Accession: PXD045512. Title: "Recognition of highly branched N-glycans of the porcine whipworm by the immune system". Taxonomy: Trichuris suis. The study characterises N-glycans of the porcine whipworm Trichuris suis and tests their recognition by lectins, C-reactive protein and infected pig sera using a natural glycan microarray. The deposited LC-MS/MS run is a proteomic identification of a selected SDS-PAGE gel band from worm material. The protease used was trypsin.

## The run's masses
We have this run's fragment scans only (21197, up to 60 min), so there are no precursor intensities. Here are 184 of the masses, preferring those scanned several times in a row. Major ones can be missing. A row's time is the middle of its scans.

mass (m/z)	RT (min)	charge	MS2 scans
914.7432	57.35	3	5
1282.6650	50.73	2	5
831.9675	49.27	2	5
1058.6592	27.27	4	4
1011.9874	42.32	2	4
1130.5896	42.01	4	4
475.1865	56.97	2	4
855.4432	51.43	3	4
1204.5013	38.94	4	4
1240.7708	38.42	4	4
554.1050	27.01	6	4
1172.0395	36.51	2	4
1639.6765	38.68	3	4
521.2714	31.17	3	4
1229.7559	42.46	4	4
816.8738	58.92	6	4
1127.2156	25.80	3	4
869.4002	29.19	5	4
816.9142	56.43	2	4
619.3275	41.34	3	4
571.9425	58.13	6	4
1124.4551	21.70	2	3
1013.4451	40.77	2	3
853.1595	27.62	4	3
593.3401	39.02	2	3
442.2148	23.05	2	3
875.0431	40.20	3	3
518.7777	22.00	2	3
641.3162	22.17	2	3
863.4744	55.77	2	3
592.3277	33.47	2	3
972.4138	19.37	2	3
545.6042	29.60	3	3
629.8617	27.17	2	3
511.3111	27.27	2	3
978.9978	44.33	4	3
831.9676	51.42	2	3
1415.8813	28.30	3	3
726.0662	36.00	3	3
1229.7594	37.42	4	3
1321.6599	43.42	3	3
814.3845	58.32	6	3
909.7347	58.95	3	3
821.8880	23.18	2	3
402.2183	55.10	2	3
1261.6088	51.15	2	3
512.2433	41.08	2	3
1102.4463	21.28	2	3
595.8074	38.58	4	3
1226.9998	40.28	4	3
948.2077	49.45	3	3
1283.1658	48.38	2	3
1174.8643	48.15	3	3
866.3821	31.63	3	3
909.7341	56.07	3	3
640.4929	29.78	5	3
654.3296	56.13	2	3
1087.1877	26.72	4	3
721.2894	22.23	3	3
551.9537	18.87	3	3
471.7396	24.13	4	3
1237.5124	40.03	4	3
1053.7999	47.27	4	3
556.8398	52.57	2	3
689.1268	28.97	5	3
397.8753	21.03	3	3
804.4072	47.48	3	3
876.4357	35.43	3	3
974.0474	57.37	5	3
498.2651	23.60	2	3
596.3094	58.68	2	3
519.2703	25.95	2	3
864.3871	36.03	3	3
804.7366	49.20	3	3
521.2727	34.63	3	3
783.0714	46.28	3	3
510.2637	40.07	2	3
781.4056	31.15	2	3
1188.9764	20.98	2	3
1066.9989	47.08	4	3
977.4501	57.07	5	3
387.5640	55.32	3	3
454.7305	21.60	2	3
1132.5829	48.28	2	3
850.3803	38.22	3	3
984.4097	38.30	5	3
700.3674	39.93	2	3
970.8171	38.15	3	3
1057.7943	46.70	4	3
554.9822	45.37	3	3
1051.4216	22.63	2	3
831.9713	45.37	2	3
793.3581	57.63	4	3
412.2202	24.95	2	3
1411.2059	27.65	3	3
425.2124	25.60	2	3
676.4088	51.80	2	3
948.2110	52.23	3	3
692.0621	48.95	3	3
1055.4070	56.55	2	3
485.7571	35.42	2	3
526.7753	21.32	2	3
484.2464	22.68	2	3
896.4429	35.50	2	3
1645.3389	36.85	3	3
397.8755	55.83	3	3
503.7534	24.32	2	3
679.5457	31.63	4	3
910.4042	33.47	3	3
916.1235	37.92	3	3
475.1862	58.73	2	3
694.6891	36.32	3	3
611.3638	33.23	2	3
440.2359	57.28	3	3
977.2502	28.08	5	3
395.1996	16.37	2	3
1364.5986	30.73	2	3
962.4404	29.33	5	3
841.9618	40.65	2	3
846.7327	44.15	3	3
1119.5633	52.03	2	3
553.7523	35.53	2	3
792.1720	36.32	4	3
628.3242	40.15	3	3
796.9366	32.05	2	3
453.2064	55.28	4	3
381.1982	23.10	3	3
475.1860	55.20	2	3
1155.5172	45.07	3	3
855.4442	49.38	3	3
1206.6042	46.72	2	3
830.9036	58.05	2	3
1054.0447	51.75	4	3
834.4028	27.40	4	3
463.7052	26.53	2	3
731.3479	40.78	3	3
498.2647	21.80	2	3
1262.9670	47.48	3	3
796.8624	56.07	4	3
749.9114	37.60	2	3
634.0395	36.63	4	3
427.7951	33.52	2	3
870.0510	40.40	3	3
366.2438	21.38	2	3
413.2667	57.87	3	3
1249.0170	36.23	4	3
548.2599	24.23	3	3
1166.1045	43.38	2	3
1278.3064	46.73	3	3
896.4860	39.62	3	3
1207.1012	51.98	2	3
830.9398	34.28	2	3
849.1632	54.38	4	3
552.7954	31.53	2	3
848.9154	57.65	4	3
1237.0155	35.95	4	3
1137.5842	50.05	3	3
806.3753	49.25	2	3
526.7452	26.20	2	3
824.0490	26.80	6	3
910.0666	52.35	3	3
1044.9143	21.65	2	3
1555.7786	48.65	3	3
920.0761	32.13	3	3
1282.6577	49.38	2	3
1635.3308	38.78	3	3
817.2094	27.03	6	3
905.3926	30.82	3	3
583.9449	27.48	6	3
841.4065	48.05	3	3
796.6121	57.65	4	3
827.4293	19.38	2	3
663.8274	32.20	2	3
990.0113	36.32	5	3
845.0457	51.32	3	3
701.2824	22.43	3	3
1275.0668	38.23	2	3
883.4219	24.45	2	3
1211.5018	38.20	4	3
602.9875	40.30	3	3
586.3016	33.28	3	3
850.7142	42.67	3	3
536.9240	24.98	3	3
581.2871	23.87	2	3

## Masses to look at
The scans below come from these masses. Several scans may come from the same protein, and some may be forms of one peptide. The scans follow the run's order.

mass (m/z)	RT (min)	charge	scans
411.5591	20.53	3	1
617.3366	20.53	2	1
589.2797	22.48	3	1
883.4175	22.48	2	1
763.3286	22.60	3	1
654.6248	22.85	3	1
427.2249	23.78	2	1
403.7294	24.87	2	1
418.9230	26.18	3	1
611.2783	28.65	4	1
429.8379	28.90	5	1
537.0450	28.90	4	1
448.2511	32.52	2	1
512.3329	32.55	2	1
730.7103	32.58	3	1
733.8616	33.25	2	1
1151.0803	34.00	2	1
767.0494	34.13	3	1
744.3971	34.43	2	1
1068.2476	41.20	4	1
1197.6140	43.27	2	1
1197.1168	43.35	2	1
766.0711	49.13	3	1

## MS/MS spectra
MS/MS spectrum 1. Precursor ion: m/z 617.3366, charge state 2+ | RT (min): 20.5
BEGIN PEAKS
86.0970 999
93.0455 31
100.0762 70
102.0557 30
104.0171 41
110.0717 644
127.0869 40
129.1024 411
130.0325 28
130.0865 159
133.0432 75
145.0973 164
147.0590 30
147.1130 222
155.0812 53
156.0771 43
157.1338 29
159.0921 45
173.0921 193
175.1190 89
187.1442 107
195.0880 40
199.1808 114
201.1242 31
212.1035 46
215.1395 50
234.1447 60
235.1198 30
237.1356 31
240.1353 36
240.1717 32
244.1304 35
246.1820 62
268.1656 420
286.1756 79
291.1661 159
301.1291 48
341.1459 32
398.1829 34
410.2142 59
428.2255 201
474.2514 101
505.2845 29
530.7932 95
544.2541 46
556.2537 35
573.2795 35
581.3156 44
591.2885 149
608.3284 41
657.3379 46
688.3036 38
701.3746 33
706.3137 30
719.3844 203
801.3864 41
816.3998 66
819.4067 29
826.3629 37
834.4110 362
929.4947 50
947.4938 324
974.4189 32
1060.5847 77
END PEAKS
Fragment annotation: 147.1130 -> y1 +K | 234.1447 -> y2 +S | 291.1661 -> y3 +G | 428.2255 -> y4 +H | 591.2885 -> y5 +Y | 719.3844 -> y6 +K | 834.4110 -> y7 +D | 947.4938 -> y8 +I | 474.2514 -> y8++ | 1060.5847 -> y9 +I | 530.7932 -> y9++ | 581.3156 -> y10++ +T | 173.0921 -> b2 +AT | 286.1756 -> b3 +I | 129.1024 -> y1-H2O | 130.0865 -> y1-NH3 | 410.2142 -> y4-H2O | 573.2795 -> y5-H2O | 701.3746 -> y6-H2O | 816.3998 -> y7-H2O | 155.0812 -> b2-H2O | 268.1656 -> b3-H2O | 145.0973 -> a2 | 608.3284 -> parent-NH3++ | 187.1442 -> internal-TI-CO | 195.0880 -> internal-HG | 215.1395 -> internal-TI | 244.1304 -> internal-DK | 301.1291 -> internal-YH | 544.2541 -> internal-DKYH | 86.0970 -> imm. L/I | 110.0717 -> imm. H
Proposed peptide: ATIIDKYHGSK with an M+1 precursor [firm]

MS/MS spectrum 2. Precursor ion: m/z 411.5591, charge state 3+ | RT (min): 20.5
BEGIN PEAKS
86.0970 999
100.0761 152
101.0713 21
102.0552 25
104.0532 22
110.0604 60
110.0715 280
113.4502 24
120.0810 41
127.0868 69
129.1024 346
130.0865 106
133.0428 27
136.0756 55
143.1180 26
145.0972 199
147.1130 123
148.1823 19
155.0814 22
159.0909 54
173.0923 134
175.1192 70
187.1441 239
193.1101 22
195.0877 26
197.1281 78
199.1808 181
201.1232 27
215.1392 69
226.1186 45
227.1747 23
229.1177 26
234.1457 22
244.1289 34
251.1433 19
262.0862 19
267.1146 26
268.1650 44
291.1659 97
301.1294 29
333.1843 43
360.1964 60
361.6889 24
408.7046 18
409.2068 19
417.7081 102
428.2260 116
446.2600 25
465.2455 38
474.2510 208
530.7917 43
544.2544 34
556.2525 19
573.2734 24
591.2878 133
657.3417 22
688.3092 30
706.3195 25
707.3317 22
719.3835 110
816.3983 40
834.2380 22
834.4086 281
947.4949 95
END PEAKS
Fragment annotation: 147.1130 -> y1 +K | 234.1457 -> y2 +S | 291.1659 -> y3 +G | 428.2260 -> y4 +H | 591.2878 -> y5 +Y | 719.3835 -> y6 +K | 360.1964 -> y6++ | 834.4086 -> y7 +D | 417.7081 -> y7++ | 947.4949 -> y8 +I | 474.2510 -> y8++ | 530.7917 -> y9++ +I | 173.0923 -> b2 +AT | 129.1024 -> y1-H2O | 130.0865 -> y1-NH3 | 573.2734 -> y5-H2O | 816.3983 -> y7-H2O | 408.7046 -> y7-H2O++ | 465.2455 -> y8-H2O++ | 155.0814 -> b2-H2O | 268.1650 -> b3-H2O | 145.0972 -> a2 | 187.1441 -> internal-TI-CO | 195.0877 -> internal-HG | 197.1281 -> internal-TI-H2O | 199.1808 -> internal-II-CO | 201.1232 -> internal-ID-CO | 215.1392 -> internal-TI | 227.1747 -> internal-II | 229.1177 -> internal-ID | 244.1289 -> internal-DK | 301.1294 -> internal-YH | 544.2544 -> internal-DKYH | 86.0970 -> imm. L/I | 110.0715 -> imm. H | 136.0756 -> imm. Y | 409.2068 -> y7-H2O++ 13C
Proposed peptide: ATIIDKYHGSK [firm]

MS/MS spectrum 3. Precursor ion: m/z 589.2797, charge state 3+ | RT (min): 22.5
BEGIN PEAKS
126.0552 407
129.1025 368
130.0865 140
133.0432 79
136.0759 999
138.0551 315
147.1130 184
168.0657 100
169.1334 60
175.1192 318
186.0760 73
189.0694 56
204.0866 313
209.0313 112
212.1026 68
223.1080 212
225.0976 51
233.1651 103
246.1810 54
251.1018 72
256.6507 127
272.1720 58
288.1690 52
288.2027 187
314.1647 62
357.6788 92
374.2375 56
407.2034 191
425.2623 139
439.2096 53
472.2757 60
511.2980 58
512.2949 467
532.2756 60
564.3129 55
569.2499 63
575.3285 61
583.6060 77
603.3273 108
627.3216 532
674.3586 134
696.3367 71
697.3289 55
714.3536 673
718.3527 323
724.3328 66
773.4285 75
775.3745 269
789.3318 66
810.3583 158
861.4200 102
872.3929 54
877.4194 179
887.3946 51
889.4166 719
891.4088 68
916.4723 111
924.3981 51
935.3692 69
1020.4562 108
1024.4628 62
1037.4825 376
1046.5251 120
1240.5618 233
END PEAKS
Fragment annotation: 175.1192 -> y1 +R | 288.2027 -> y2 +L | 425.2623 -> y3 +H | 512.2949 -> y4 +S | 256.6507 -> y4++ | 627.3216 -> y5 +D | 314.1647 -> y5++ | 714.3536 -> y6 +S | 357.6788 -> y6++ | 877.4194 -> y7 +Y | 439.2096 -> y7++ | 251.1018 -> b2 +SY | 407.2034 -> b3 +R | 603.3273 -> b5 +PV | 718.3527 -> b6 +D | 775.3745 -> b7 +G | 889.4166 -> b8 +N | 696.3367 -> y6-H2O | 697.3289 -> y6-NH3 | 872.3929 -> b8-NH3 | 223.1080 -> a2 | 575.3285 -> a5 | 861.4200 -> a8 | 583.6060 -> parent-NH3+++ | 225.0976 -> internal-SH | 136.0759 -> imm. Y
Proposed peptide: SYRPVDGNYSDSHLR [firm]

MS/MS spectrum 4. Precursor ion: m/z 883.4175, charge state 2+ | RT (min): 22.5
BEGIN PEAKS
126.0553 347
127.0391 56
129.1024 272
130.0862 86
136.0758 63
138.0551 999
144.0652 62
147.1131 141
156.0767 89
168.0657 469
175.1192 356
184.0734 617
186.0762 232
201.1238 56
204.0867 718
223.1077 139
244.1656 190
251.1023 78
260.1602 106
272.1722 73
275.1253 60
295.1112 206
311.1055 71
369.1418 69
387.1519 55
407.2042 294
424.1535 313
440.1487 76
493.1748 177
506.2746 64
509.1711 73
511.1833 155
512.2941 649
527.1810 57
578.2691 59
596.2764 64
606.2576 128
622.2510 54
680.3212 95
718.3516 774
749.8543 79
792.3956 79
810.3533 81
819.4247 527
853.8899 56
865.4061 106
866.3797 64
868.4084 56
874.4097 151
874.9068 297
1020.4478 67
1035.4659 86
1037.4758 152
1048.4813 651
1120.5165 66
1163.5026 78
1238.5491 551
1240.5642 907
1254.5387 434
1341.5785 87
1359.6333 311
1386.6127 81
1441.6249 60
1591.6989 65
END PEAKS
Same neutral mass as scan 3, in a different charge state and at about the same time. Shared peaks include that scan's b2, b3, b6, y1 and y4.
Fragment annotation: 175.1192 -> y1 +R | 512.2941 -> y4 +SHL | 1048.4813 -> y9 | 1163.5026 -> y10 +D | 1359.6333 -> y12 +PV | 680.3212 -> y12++ | 251.1023 -> b2 +SY | 407.2042 -> b3 +R | 718.3516 -> b6 +PVD | 1254.5387 -> b11 | 1341.5785 -> b12 +S | 1591.6989 -> b14 +HL | 749.8543 -> y13-NH3++ | 223.1077 -> a2 | 874.4097 -> parent-H2O++ | 874.9068 -> parent-NH3++ | 136.0758 -> imm. Y
Proposed peptide: SYRPVDGNYSDSHLR [firm]

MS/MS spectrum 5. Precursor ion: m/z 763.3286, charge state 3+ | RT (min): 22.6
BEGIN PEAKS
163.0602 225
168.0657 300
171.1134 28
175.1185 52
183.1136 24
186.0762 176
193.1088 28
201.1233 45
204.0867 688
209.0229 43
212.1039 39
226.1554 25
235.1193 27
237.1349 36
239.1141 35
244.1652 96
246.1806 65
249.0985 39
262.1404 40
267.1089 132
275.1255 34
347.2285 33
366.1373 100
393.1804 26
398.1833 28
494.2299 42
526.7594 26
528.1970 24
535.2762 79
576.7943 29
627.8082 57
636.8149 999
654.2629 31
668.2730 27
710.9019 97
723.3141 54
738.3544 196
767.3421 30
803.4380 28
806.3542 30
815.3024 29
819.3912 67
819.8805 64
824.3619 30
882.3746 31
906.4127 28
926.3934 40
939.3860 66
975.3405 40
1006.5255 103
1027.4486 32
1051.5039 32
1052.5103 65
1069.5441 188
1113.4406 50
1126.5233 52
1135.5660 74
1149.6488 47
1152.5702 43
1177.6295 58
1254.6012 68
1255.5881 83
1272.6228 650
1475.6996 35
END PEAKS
Fragment annotation: 246.1806 -> y2 +VK | 347.2285 -> y3 +T | 803.4380 -> y7 | 267.1089 -> b2 +HE | 723.3141 -> b6 | 824.3619 -> b7 +T | 249.0985 -> b2-H2O | 806.3542 -> b7-H2O | 906.4127 -> b8-NH3 | 239.1141 -> a2 | 168.0657 -> oxonium HexNAc-2H2O | 186.0762 -> oxonium HexNAc-H2O | 204.0867 -> oxonium HexNAc | 366.1373 -> oxonium HexHexNAc | 528.1970 -> oxonium Hex2HexNAc | 535.2762 -> Y0++ | 636.8149 -> Y1++ | 738.3544 -> Y2++ | 819.3912 -> Y3++ | 1069.5441 -> Y0 | 1272.6228 -> Y1 | 1475.6996 -> Y2 | 183.1136 -> internal-VT-H2O | 201.1233 -> internal-VT
Proposed peptide: HEGWN[Glycan:HexNAc2Hex5]VTVK with an M+2 precursor [good]

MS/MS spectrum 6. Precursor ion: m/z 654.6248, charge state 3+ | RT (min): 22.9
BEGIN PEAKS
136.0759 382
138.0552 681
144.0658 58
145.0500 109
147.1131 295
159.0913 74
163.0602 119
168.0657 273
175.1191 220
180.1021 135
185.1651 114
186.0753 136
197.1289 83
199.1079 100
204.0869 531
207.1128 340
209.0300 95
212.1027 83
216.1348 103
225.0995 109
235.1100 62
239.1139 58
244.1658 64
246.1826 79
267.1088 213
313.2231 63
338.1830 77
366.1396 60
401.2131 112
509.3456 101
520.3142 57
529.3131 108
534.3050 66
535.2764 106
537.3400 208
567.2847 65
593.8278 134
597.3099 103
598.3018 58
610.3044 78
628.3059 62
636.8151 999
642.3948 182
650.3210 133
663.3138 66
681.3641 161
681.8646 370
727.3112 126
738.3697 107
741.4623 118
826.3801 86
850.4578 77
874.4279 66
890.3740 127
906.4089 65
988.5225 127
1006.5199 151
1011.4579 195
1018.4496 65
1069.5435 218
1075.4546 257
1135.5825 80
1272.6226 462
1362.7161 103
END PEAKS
Fragment annotation: 147.1131 -> y1 +K | 246.1826 -> y2 +V | 267.1088 -> b2 +HE | 906.4089 -> b8-NH3 | 239.1139 -> a2 | 138.0552 -> oxonium HexNAc fragment | 144.0658 -> oxonium HexNAc fragment | 168.0657 -> oxonium HexNAc-2H2O | 186.0753 -> oxonium HexNAc-H2O | 204.0869 -> oxonium HexNAc | 366.1396 -> oxonium HexHexNAc | 535.2764 -> Y0++ | 636.8151 -> Y1++ | 1069.5435 -> Y0 | 1272.6226 -> Y1 | 159.0913 -> imm. W
Proposed peptide: HEGWN[Glycan:HexNAc2Hex3]VTVK [good]

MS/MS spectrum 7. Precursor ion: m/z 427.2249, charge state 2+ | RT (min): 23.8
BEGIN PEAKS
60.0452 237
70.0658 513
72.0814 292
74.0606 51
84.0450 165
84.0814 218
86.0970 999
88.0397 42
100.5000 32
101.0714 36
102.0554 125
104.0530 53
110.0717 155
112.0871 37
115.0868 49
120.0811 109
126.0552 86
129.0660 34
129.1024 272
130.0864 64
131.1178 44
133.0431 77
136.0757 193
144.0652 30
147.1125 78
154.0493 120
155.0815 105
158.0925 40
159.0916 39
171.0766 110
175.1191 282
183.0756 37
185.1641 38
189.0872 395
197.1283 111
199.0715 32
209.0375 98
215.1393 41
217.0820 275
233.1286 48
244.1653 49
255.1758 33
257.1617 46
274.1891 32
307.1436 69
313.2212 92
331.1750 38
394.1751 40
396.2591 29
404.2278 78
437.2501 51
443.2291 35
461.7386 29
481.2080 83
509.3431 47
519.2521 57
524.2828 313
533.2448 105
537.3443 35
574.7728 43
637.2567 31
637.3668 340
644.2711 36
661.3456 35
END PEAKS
Fragment annotation: 175.1191 -> y1 +R | 274.1891 -> y2 +V | 437.2501 -> y3 +Y | 524.2828 -> y4 +S | 637.3668 -> y5 +L | 217.0820 -> b2 +SE | 158.0925 -> y1-NH3 | 257.1617 -> y2-NH3 | 199.0715 -> b2-H2O | 60.0452 -> a1 | 189.0872 -> a2 | 72.0814 -> imm. V | 84.0450 -> imm. E-H2O | 86.0970 -> imm. L/I | 102.0554 -> imm. E | 112.0871 -> imm. R-NH3 | 136.0757 -> imm. Y
Proposed peptide: SELSYVR [firm]

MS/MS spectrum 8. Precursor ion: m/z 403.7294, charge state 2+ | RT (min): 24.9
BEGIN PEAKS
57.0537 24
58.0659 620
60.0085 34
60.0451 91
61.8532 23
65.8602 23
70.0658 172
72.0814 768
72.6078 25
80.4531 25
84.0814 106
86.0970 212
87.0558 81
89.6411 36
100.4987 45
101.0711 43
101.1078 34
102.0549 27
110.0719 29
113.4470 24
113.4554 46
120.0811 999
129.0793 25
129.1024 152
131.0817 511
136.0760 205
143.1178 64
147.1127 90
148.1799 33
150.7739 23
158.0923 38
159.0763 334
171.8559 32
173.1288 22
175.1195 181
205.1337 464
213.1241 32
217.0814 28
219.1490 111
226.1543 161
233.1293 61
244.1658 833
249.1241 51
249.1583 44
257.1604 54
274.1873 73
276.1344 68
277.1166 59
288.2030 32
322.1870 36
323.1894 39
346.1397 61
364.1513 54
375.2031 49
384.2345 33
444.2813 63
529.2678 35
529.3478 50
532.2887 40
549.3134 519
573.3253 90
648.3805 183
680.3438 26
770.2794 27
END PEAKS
Fragment annotation: 175.1195 -> y1 +R | 274.1873 -> y2 +V | 549.3134 -> y4 +FQ | 648.3805 -> y5 +V | 159.0763 -> b2 +SA | 158.0923 -> y1-NH3 | 257.1604 -> y2-NH3 | 384.2345 -> y3-H2O | 532.2887 -> y4-NH3 | 60.0451 -> a1 | 131.0817 -> a2 | 276.1344 -> internal-FQ | 375.2031 -> internal-VFQ | 72.0814 -> imm. V | 101.0711 -> imm. Q | 120.0811 -> imm. F
Proposed peptide: SAVFQVR [tentative]

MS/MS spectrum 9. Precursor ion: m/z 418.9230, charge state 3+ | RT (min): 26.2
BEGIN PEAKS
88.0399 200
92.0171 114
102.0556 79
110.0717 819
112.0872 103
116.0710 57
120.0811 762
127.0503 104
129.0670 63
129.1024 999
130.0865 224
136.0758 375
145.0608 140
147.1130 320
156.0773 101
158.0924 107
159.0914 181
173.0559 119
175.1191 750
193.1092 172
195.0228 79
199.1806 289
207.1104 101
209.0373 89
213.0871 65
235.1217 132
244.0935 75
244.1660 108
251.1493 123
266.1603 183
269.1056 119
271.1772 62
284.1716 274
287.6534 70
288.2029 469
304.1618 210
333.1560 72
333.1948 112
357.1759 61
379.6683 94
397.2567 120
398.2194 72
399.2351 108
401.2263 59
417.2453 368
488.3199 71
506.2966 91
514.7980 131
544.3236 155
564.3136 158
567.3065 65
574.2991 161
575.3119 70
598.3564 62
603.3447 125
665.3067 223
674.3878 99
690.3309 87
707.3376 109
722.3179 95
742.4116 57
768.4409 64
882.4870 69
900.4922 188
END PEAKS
Fragment annotation: 147.1130 -> y1 +K | 284.1716 -> y2 +H | 397.2567 -> y3 +L | 544.3236 -> y4 +F | 900.4922 -> y7 +DQL | 514.7980 -> y8++ +K | 598.3564 -> b5 | 129.1024 -> y1-H2O | 130.0865 -> y1-NH3 | 266.1603 -> y2-H2O | 768.4409 -> y6-NH3 | 882.4870 -> y7-H2O | 199.1806 -> a2 | 357.1759 -> internal-DQL | 398.2194 -> internal-FLH | 88.0399 -> imm. D | 110.0717 -> imm. H | 120.0811 -> imm. F
Proposed peptide: LIKDQLFLHK [firm]

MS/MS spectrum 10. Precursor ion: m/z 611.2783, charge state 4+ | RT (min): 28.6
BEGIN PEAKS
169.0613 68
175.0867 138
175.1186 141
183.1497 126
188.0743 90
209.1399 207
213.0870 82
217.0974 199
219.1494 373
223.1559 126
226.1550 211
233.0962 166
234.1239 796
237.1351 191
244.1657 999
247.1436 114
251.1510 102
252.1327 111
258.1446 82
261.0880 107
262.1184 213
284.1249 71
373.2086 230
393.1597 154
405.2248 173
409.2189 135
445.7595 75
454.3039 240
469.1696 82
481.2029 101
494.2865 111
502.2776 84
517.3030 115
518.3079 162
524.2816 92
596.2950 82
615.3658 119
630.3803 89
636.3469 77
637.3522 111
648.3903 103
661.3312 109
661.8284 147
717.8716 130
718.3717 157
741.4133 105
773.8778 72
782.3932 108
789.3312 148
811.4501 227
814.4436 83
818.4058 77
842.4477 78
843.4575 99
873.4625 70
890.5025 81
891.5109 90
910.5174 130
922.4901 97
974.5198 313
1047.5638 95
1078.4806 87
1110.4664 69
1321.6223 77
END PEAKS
Fragment annotation: 244.1657 -> y2 +PK | 454.3039 -> y4 +PL | 648.3903 -> y6 +GH | 811.4501 -> y7 +Y | 910.5174 -> y8 +V | 1047.5638 -> y9 +H | 661.3312 -> y11++ +NC[Carbamidomethyl] | 717.8716 -> y12++ +I | 782.3932 -> y13++ +E | 262.1184 -> b2 +NF | 393.1597 -> b3 +M | 226.1550 -> y2-H2O | 773.8778 -> y13-NH3++ | 234.1239 -> a2 | 405.2248 -> internal-GHPL | 661.8284 -> y11++ 13C | 718.3717 -> y12++ 13C
Proposed peptide: NFMEGDNAEINC[Carbamidomethyl]HVYGHPLPK [firm]

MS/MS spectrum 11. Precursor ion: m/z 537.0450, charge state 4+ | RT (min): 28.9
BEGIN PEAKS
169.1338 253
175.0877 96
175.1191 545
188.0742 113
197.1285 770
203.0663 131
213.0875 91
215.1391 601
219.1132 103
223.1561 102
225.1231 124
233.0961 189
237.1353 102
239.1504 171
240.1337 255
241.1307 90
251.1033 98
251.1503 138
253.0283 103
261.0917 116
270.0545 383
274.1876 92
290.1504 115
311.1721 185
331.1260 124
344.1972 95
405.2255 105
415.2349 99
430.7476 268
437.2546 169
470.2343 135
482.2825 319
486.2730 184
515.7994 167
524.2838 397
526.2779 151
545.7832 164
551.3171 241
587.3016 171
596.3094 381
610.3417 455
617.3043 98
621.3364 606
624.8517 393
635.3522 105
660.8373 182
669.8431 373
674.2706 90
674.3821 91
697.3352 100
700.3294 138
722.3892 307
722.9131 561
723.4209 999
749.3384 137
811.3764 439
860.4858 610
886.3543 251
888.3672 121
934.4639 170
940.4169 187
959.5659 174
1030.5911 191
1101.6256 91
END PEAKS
Fragment annotation: 175.1191 -> y1 +R | 482.2825 -> y4 +GLH | 610.3417 -> y5 +Q | 723.4209 -> y6 +L | 860.4858 -> y7 +H | 430.7476 -> y7++ | 1030.5911 -> y9 +AV | 515.7994 -> y9++ | 1101.6256 -> y10 +A | 551.3171 -> y10++ | 624.8517 -> y11++ +F | 674.3821 -> y12++ +V | 722.9131 -> y13++ +P | 225.1231 -> b2-H2O | 215.1391 -> a2 | 290.1504 -> internal-FAA | 331.1260 -> internal-SDQ | 344.1972 -> internal-PVF | 415.2349 -> internal-PVFA | 486.2730 -> internal-PVFAA
Proposed peptide: EISDQKPVFAAVHLQGLHR [firm]

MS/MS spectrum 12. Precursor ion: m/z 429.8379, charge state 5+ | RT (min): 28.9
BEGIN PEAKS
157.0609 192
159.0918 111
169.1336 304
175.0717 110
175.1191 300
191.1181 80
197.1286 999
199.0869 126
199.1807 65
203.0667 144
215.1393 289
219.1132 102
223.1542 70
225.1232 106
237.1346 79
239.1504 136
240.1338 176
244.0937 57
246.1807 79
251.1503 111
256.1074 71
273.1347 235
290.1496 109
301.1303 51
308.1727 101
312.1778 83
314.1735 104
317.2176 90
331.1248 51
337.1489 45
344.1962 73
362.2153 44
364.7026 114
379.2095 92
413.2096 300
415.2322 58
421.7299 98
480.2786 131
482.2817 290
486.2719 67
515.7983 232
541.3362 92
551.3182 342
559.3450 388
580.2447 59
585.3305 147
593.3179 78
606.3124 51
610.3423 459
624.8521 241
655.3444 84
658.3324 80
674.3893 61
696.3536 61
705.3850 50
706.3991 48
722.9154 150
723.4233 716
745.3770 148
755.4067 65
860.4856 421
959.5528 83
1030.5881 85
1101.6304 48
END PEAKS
Same neutral mass as scan 11, in a different charge state and at about the same time. The peaks in common include that scan's y7, y9, y9++, y10, y10++, y11++, y12++ and y13++.
Fragment annotation: 175.1191 -> y1 +R | 312.1778 -> y2 +H | 482.2817 -> y4 +GL | 610.3423 -> y5 +Q | 723.4233 -> y6 +L | 362.2153 -> y6++ | 860.4856 -> y7 +H | 959.5528 -> y8 +V | 480.2786 -> y8++ | 1030.5881 -> y9 +A | 515.7983 -> y9++ | 344.1962 -> y9+++ | 1101.6304 -> y10 +A | 551.3182 -> y10++ | 624.8521 -> y11++ +F | 674.3893 -> y12++ +V | 722.9154 -> y13++ +P | 593.3179 -> y5-NH3 | 706.3991 -> y6-NH3 | 225.1232 -> b2-H2O | 215.1393 -> a2 | 169.1336 -> internal-PV-CO | 175.0717 -> internal-SD-CO | 191.1181 -> internal-FA-CO | 197.1286 -> internal-PV | 203.0667 -> internal-SD | 219.1132 -> internal-FA | 223.1542 -> internal-HL-CO | 237.1346 -> internal-VH | 244.0937 -> internal-DQ | 251.1503 -> internal-HL | 290.1496 -> internal-FAA | 308.1727 -> internal-AVH | 331.1248 -> internal-SDQ | 379.2095 -> internal-HLQ | 415.2322 -> internal-PVFA | 486.2719 -> internal-PVFAA
Proposed peptide: EISDQKPVFAAVHLQGLHR [firm]

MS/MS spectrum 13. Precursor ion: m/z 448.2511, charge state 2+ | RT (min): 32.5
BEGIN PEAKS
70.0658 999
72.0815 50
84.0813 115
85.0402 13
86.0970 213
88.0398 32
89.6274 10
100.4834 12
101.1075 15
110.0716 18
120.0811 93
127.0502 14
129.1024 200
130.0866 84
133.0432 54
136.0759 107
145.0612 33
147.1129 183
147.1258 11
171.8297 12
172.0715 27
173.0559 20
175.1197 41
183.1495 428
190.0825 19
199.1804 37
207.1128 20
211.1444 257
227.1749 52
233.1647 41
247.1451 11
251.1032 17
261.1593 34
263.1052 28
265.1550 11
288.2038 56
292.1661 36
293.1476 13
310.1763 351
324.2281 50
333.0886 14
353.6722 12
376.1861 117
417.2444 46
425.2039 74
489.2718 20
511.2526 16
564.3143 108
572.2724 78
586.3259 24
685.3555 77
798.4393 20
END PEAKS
Fragment annotation: 147.1129 -> y1 +K | 310.1763 -> y2 +Y | 425.2039 -> y3 +D | 572.2724 -> y4 +F | 685.3555 -> y5 +L | 798.4393 -> y6 +L | 211.1444 -> b2 +PL | 324.2281 -> b3 +L | 586.3259 -> b5 +FD | 129.1024 -> y1-H2O | 130.0866 -> y1-NH3 | 292.1661 -> y2-H2O | 293.1476 -> y2-NH3 | 183.1495 -> a2 | 199.1804 -> internal-LL-CO | 227.1749 -> internal-LL | 233.1647 -> internal-LF-CO | 261.1593 -> internal-LF | 263.1052 -> internal-FD | 376.1861 -> internal-LFD | 489.2718 -> internal-LLFD | 70.0658 -> imm. P | 84.0813 -> imm. K-NH3 | 86.0970 -> imm. L/I | 88.0398 -> imm. D | 101.1075 -> imm. K | 120.0811 -> imm. F | 136.0759 -> imm. Y
Proposed peptide: PLLFDYK [firm]

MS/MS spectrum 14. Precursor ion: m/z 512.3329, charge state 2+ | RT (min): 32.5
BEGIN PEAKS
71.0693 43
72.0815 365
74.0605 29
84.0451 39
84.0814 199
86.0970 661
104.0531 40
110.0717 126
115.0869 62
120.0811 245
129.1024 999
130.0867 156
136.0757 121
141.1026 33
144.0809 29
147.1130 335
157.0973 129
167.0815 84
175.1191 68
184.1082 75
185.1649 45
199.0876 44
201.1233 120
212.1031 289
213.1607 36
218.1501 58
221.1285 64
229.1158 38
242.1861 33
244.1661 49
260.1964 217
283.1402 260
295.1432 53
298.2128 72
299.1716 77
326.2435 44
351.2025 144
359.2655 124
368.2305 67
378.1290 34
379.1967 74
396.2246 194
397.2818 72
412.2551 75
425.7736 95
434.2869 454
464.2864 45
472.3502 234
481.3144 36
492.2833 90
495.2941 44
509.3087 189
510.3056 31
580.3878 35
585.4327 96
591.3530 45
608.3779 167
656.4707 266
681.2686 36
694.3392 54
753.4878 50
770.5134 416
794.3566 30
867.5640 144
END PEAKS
Fragment annotation: 147.1130 -> y1 +K | 260.1964 -> y2 +L | 359.2655 -> y3 +V | 472.3502 -> y4 +L | 585.4327 -> y5 +I | 656.4707 -> y6 +A | 770.5134 -> y7 +N | 867.5640 -> y8 +P | 434.2869 -> y8++ | 157.0973 -> b2 +GV | 130.0867 -> y1-NH3 | 242.1861 -> y2-H2O | 753.4878 -> y7-NH3 | 425.7736 -> y8-NH3++ | 129.1024 -> a2 | 184.1082 -> internal-PN-CO | 185.1649 -> internal-LV-CO | 212.1031 -> internal-PN | 213.1607 -> internal-LV | 283.1402 -> internal-PNA | 298.2128 -> internal-AIL | 299.1716 -> internal-NAI | 326.2435 -> internal-ILV | 396.2246 -> internal-PNAI | 397.2818 -> internal-AILV | 412.2551 -> internal-NAIL | 509.3087 -> internal-PNAIL | 608.3779 -> internal-PNAILV | 72.0815 -> imm. V | 84.0814 -> imm. K-NH3 | 86.0970 -> imm. L/I
Proposed peptide: GVPNAILVLK [firm]

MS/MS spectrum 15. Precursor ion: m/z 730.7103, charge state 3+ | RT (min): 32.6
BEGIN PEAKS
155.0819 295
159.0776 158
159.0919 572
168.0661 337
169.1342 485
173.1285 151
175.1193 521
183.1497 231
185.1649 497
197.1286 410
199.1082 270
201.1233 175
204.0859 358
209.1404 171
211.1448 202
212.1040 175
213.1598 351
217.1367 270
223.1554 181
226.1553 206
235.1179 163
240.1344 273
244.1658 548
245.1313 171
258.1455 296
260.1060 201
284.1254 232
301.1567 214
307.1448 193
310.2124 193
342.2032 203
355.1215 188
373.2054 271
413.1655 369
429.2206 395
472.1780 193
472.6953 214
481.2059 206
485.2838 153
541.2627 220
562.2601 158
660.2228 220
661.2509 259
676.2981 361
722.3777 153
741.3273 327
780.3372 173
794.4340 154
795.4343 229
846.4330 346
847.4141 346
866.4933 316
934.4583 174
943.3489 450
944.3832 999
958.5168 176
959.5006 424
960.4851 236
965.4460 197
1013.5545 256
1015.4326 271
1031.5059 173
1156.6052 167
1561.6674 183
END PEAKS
Fragment annotation: nothing assigned
Proposed peptide: no confident match

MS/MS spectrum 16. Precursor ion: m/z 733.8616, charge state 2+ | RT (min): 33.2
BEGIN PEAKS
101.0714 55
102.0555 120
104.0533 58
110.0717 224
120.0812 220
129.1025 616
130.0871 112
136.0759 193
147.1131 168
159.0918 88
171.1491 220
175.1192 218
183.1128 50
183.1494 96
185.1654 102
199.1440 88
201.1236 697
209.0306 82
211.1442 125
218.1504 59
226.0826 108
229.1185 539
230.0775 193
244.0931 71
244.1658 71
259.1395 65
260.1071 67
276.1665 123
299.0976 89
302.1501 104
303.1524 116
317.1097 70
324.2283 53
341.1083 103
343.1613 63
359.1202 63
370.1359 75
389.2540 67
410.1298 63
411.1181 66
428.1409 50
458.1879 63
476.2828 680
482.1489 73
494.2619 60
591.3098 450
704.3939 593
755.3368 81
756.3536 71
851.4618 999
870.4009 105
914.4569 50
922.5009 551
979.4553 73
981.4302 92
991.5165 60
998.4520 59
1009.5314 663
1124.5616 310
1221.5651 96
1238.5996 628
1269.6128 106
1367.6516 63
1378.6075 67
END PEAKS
Fragment annotation: 175.1192 -> y1 +R | 276.1665 -> y2 +T | 389.2540 -> y3 +I | 476.2828 -> y4 +S | 591.3098 -> y5 +D | 704.3939 -> y6 +L | 851.4618 -> y7 +F | 922.5009 -> y8 +A | 1009.5314 -> y9 +S | 1124.5616 -> y10 +D | 1238.5996 -> y11 +N | 1367.6516 -> y12 +E | 229.1185 -> b2 +VE | 343.1613 -> b3 +N | 458.1879 -> b4 +D | 259.1395 -> y2-NH3 | 991.5165 -> y9-H2O | 1221.5651 -> y11-NH3 | 201.1236 -> a2 | 226.0826 -> internal-EN-H2O | 230.0775 -> internal-ND | 244.0931 -> internal-EN | 299.0976 -> internal-NDS-H2O | 317.1097 -> internal-NDS | 341.1083 -> internal-END-H2O | 359.1202 -> internal-END | 102.0555 -> imm. E | 120.0812 -> imm. F
Proposed peptide: VENDSAFLDSITR [firm]

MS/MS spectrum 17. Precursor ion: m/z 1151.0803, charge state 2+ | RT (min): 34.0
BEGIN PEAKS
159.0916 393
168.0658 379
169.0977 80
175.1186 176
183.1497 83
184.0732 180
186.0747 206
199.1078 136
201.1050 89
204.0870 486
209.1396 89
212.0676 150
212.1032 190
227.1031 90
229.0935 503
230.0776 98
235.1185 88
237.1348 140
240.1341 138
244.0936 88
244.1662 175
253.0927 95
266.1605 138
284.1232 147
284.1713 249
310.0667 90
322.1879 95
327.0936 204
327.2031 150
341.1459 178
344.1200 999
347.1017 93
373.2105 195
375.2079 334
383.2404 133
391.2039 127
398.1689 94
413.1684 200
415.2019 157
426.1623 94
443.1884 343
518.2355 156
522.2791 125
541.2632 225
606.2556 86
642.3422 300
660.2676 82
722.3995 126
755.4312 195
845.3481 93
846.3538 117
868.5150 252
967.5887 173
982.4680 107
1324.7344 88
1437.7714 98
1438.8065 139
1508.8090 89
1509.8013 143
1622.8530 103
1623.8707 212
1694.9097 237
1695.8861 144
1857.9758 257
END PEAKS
Fragment annotation: 284.1713 -> y2 +HK | 383.2404 -> y3 +V | 642.3422 -> y5 +C[Carbamidomethyl]V | 755.4312 -> y6 +L | 868.5150 -> y7 +L | 967.5887 -> y8 +V | 1324.7344 -> y11 +DQ[Deamidated]I | 1509.8013 -> y13 +AN | 1623.8707 -> y14 +N | 1694.9097 -> y15 +A | 1857.9758 -> y16 +Y | 229.0935 -> b2 +NN | 344.1200 -> b3 +D | 443.1884 -> b4 +V | 606.2556 -> b5 +Y | 266.1605 -> y2-H2O | 212.0676 -> b2-NH3 | 327.0936 -> b3-NH3 | 426.1623 -> b4-NH3 | 660.2676 -> b6-NH3 | 845.3481 -> b8-NH3 | 209.1396 -> internal-VH-CO | 230.0776 -> internal-ND | 237.1348 -> internal-VH | 846.3538 -> b8-NH3 13C
Proposed peptide: NNDVYANANDQ[Deamidated]IVLLC[Carbamidomethyl]VVHK with an M+1 precursor [tentative] or NNDVYANANDQIVLLC[Carbamidomethyl]VVHK with an M+2 precursor [speculative] or NNDVYAN[Deamidated]ANDQIVLLC[Carbamidomethyl]VVHK with an M+1 precursor [speculative] or NNDVYANAN[Deamidated]DQIVLLC[Carbamidomethyl]VVHK with an M+1 precursor [speculative]
The 1 Da shift has two readings: isotope or deamidation.

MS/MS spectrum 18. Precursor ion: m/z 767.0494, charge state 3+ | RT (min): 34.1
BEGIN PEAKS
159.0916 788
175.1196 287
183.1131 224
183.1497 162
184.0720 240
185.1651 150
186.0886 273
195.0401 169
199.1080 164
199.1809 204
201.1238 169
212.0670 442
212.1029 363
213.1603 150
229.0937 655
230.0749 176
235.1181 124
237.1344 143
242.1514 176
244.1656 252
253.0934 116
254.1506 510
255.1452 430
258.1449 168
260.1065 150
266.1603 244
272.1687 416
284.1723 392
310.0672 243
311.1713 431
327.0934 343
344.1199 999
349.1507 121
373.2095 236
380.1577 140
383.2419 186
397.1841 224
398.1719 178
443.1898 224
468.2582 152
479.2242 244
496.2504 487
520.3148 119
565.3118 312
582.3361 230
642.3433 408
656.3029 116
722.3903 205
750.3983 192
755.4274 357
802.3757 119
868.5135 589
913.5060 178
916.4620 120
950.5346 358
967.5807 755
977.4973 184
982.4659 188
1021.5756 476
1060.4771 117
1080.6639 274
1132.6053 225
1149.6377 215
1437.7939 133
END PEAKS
Fragment annotation: 284.1723 -> y2 +HK | 383.2419 -> y3 +V | 642.3433 -> y5 +C[Carbamidomethyl]V | 755.4274 -> y6 +L | 868.5135 -> y7 +L | 967.5807 -> y8 +V | 1080.6639 -> y9 +I | 1437.7939 -> y12 +NDQ | 229.0937 -> b2 +NN | 344.1199 -> b3 +D | 443.1898 -> b4 +V | 266.1603 -> y2-H2O | 212.0670 -> b2-NH3 | 327.0934 -> b3-NH3 | 349.1507 -> internal-YAN
Proposed peptide: NNDVYANANDQIVLLC[Carbamidomethyl]VVHK [good]

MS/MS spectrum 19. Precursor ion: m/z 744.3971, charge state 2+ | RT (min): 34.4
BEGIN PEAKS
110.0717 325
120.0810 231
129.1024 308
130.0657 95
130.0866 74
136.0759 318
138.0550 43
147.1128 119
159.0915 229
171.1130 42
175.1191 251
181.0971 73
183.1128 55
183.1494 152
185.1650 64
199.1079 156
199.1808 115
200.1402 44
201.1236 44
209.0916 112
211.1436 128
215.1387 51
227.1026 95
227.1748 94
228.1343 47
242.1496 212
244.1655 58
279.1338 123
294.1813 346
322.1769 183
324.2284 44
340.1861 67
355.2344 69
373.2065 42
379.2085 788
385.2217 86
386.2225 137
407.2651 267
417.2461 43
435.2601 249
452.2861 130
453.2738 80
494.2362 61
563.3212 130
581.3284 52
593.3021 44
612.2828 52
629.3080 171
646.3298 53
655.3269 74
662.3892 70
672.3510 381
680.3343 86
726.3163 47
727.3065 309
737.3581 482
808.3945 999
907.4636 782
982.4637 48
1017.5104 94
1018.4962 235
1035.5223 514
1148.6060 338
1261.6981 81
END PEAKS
Fragment annotation: 175.1191 -> y1 +R | 379.2085 -> y3 +GF | 494.2362 -> y4 +D | 593.3021 -> y5 +V | 680.3343 -> y6 +S | 737.3581 -> y7 +G | 808.3945 -> y8 +A | 907.4636 -> y9 +V | 1035.5223 -> y10 +Q | 1148.6060 -> y11 +L | 1261.6981 -> y12 +I | 227.1026 -> b2 +EP | 340.1861 -> b3 +I | 453.2738 -> b4 +L | 581.3284 -> b5 +Q | 1017.5104 -> y10-H2O | 1018.4962 -> y10-NH3 | 209.0916 -> b2-H2O | 322.1769 -> b3-H2O | 435.2601 -> b4-H2O | 563.3212 -> b5-H2O | 662.3892 -> b6-H2O | 199.1079 -> a2 | 171.1130 -> internal-VA | 183.1494 -> internal-PI-CO | 199.1808 -> internal-IL-CO | 200.1402 -> internal-QV-CO | 211.1436 -> internal-PI | 227.1748 -> internal-IL | 228.1343 -> internal-QV | 242.1496 -> internal-LQ | 324.2284 -> internal-PIL | 355.2344 -> internal-ILQ | 452.2861 -> internal-PILQ | 120.0810 -> imm. F
Proposed peptide: EPILQVAGSVDGFR [firm]

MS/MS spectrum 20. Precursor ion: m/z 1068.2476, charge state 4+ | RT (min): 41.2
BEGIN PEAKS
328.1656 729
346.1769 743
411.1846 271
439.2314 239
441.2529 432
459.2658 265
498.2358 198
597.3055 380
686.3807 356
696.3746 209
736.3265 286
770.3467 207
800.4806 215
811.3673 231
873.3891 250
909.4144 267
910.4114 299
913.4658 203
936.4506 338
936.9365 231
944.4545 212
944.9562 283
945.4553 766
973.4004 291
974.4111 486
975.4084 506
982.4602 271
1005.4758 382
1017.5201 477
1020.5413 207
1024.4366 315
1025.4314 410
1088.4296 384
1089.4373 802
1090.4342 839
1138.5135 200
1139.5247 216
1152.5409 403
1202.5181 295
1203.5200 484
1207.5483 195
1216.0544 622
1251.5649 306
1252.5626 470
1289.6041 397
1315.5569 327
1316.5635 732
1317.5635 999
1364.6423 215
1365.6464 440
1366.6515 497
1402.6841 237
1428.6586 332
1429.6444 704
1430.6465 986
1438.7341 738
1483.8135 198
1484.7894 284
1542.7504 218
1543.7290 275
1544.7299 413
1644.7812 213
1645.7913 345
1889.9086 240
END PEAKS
Fragment annotation: 1005.4758 -> y9 | 1152.5409 -> y10 +F | 1289.6041 -> y11 +H | 1402.6841 -> y12 +L | 1216.0544 -> y22++ | 1017.5201 -> b8 | 1365.6464 -> b36+++ | 1207.5483 -> y22-NH3++ | 597.3055 -> b10-H2O++
Proposed peptide: LFEPHVFFPPTDFYTPNSDAESNDVLHFSTTNSPGWR with an M+1 precursor [tentative]

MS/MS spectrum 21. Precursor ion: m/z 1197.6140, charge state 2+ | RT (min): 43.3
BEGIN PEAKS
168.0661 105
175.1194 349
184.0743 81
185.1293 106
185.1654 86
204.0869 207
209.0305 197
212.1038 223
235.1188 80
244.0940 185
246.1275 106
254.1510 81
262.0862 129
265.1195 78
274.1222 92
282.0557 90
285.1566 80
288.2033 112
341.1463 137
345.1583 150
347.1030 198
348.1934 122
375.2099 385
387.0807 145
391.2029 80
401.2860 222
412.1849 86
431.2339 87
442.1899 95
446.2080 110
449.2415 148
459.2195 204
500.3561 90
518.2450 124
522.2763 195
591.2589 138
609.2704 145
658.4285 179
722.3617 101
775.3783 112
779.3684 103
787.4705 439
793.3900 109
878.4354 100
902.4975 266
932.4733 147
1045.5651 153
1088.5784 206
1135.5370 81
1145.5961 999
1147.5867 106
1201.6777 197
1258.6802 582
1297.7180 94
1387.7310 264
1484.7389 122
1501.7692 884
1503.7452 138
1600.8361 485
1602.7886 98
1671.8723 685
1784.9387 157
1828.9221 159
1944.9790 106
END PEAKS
Fragment annotation: 175.1194 -> y1 +R | 288.2033 -> y2 +L | 401.2860 -> y3 +L | 500.3561 -> y4 +V | 658.4285 -> y6 +SA | 787.4705 -> y7 +E | 902.4975 -> y8 +D | 1088.5784 -> y9 +W | 1145.5961 -> y10 +G | 1258.6802 -> y11 +I | 1387.7310 -> y12 +E | 1501.7692 -> y13 +N | 1600.8361 -> y14 +V | 1671.8723 -> y15 +A | 1784.9387 -> y16 +I | 1944.9790 -> y17 +C[Carbamidomethyl] | 185.1293 -> b2 +AL | 348.1934 -> b3 +Y | 449.2415 -> b4 +T | 609.2704 -> b5 +C[Carbamidomethyl] | 722.3617 -> b6 +I | 793.3900 -> b7 +A | 1135.5370 -> b10 +VNE | 1484.7389 -> y13-NH3 | 431.2339 -> b4-H2O | 591.2589 -> b5-H2O | 775.3783 -> b7-H2O | 244.0940 -> internal-NE | 246.1275 -> internal-C[Carbamidomethyl]I-CO | 262.0862 -> internal-TC[Carbamidomethyl] | 265.1195 -> internal-YT | 274.1222 -> internal-C[Carbamidomethyl]I | 285.1566 -> internal-AVN | 345.1583 -> internal-C[Carbamidomethyl]IA | 446.2080 -> internal-TC[Carbamidomethyl]IA
Proposed peptide: ALYTC[Carbamidomethyl]IAVNEIGWDESAVLLR with an M+1 precursor [firm]

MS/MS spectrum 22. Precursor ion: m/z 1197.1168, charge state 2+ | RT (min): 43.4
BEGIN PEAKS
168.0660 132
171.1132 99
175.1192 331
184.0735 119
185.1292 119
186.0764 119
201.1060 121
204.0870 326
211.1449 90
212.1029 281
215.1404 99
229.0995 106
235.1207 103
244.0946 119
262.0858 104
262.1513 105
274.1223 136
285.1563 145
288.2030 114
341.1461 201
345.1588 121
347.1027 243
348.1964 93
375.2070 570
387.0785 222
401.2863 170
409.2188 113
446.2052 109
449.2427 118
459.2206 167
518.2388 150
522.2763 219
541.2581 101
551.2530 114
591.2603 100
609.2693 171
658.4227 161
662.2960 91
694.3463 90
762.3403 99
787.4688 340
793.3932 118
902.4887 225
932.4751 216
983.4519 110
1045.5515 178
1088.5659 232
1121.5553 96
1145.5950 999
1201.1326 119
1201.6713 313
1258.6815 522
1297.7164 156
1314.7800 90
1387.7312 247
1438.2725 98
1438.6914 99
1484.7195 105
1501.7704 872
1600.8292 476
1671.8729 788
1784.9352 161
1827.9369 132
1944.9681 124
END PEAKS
Fragment annotation: 175.1192 -> y1 +R | 288.2030 -> y2 +L | 401.2863 -> y3 +L | 658.4227 -> y6 +SAV | 787.4688 -> y7 +E | 902.4887 -> y8 +D | 1088.5659 -> y9 +W | 1145.5950 -> y10 +G | 1258.6815 -> y11 +I | 1387.7312 -> y12 +E | 1501.7704 -> y13 +N | 1600.8292 -> y14 +V | 1671.8729 -> y15 +A | 1784.9352 -> y16 +I | 1944.9681 -> y17 +C[Carbamidomethyl] | 185.1292 -> b2 +AL | 348.1964 -> b3 +Y | 449.2427 -> b4 +T | 609.2693 -> b5 +C[Carbamidomethyl] | 793.3932 -> b7 +IA | 1484.7195 -> y13-NH3 | 591.2603 -> b5-H2O | 171.1132 -> internal-AV | 244.0946 -> internal-NE | 262.0858 -> internal-TC[Carbamidomethyl] | 274.1223 -> internal-C[Carbamidomethyl]I | 285.1563 -> internal-AVN | 345.1588 -> internal-C[Carbamidomethyl]IA | 446.2052 -> internal-TC[Carbamidomethyl]IA
Proposed peptide: ALYTC[Carbamidomethyl]IAVNEIGWDESAVLLR [firm]

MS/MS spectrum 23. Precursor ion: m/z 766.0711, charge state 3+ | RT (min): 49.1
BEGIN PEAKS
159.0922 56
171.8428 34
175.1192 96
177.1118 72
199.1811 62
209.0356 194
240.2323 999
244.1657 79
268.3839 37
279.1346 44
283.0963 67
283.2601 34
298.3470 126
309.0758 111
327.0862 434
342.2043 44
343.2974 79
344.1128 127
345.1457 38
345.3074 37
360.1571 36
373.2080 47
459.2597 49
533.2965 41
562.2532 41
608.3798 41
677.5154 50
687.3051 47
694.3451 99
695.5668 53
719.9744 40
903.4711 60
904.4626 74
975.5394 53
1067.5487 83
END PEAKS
Fragment annotation: nothing assigned
Proposed peptide: unassigned

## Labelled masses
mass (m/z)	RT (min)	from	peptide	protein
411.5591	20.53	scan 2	ATIIDKYHGSK	Ig-like domain-containing protein (A0A085M4S4)
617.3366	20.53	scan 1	ATIIDKYHGSK with an M+1 precursor	Ig-like domain-containing protein (A0A085M4S4)
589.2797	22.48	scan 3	SYRPVDGNYSDSHLR	Inositol-polyphosphate 5-phosphatase (A0A085MAJ9)
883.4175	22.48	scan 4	SYRPVDGNYSDSHLR	Inositol-polyphosphate 5-phosphatase (A0A085MAJ9)
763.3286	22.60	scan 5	HEGWN[Glycan:HexNAc2Hex5]VTVK with an M+2 precursor	Ig-like domain-containing protein (A0A085M4S4)
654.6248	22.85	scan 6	HEGWN[Glycan:HexNAc2Hex3]VTVK	Ig-like domain-containing protein (A0A085M4S4)
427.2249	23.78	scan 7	SELSYVR	Ig-like domain-containing protein (A0A085M4S4)
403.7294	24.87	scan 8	SAVFQVR (only a guess)	Ig-like domain-containing protein (A0A085M4S4), if the peptide is right
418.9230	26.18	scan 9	LIKDQLFLHK	Inositol-polyphosphate 5-phosphatase (A0A085MAJ9)
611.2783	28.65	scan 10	NFMEGDNAEINC[Carbamidomethyl]HVYGHPLPK	Ig-like domain-containing protein (A0A085M4S4)
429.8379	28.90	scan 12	EISDQKPVFAAVHLQGLHR	Inositol-polyphosphate 5-phosphatase (A0A085MAJ9)
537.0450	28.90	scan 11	EISDQKPVFAAVHLQGLHR	Inositol-polyphosphate 5-phosphatase (A0A085MAJ9)
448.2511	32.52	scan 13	PLLFDYK	Inositol-polyphosphate 5-phosphatase (A0A085MAJ9)
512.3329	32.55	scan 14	GVPNAILVLK	Ig-like domain-containing protein (A0A085M4S4)
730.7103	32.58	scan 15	unassigned	-
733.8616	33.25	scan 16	VENDSAFLDSITR	Inositol-polyphosphate 5-phosphatase (A0A085MAJ9)
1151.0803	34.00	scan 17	NNDVYANANDQ[Deamidated]IVLLC[Carbamidomethyl]VVHK with an M+1 precursor (uncertain)	Ig-like domain-containing protein (A0A085M4S4)
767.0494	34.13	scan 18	NNDVYANANDQIVLLC[Carbamidomethyl]VVHK	Ig-like domain-containing protein (A0A085M4S4)
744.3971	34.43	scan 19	EPILQVAGSVDGFR	Ig-like domain-containing protein (A0A085M4S4)
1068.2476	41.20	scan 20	LFEPHVFFPPTDFYTPNSDAESNDVLHFSTTNSPGWR with an M+1 precursor (uncertain)	Inositol-polyphosphate 5-phosphatase (A0A085MAJ9), if the peptide is right
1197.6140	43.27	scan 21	ALYTC[Carbamidomethyl]IAVNEIGWDESAVLLR with an M+1 precursor	Ig-like domain-containing protein (A0A085M4S4)
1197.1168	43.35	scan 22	ALYTC[Carbamidomethyl]IAVNEIGWDESAVLLR	Ig-like domain-containing protein (A0A085M4S4)
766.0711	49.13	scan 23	unassigned	-

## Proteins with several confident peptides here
- Scans 1, 2, 5, 6, 7, 10, 14, 17, 18, 19, 21 and 22: 8 peptides of Ig-like domain-containing protein (M513_06933, A0A085M4S4). These scans cover residues 20-53, 58-64, 117-125, 217-248, 272-281 and 289-309 of its 400 residues. Scan 8 may belong here too.
- Scans 3, 4, 9, 11, 12, 13 and 16: 5 peptides of Inositol-polyphosphate 5-phosphatase (M513_04787, A0A085MAJ9). These scans cover residues 37-68, 105-111, 114-128 and 222-231 of its 375 residues. Scan 20 may belong here too.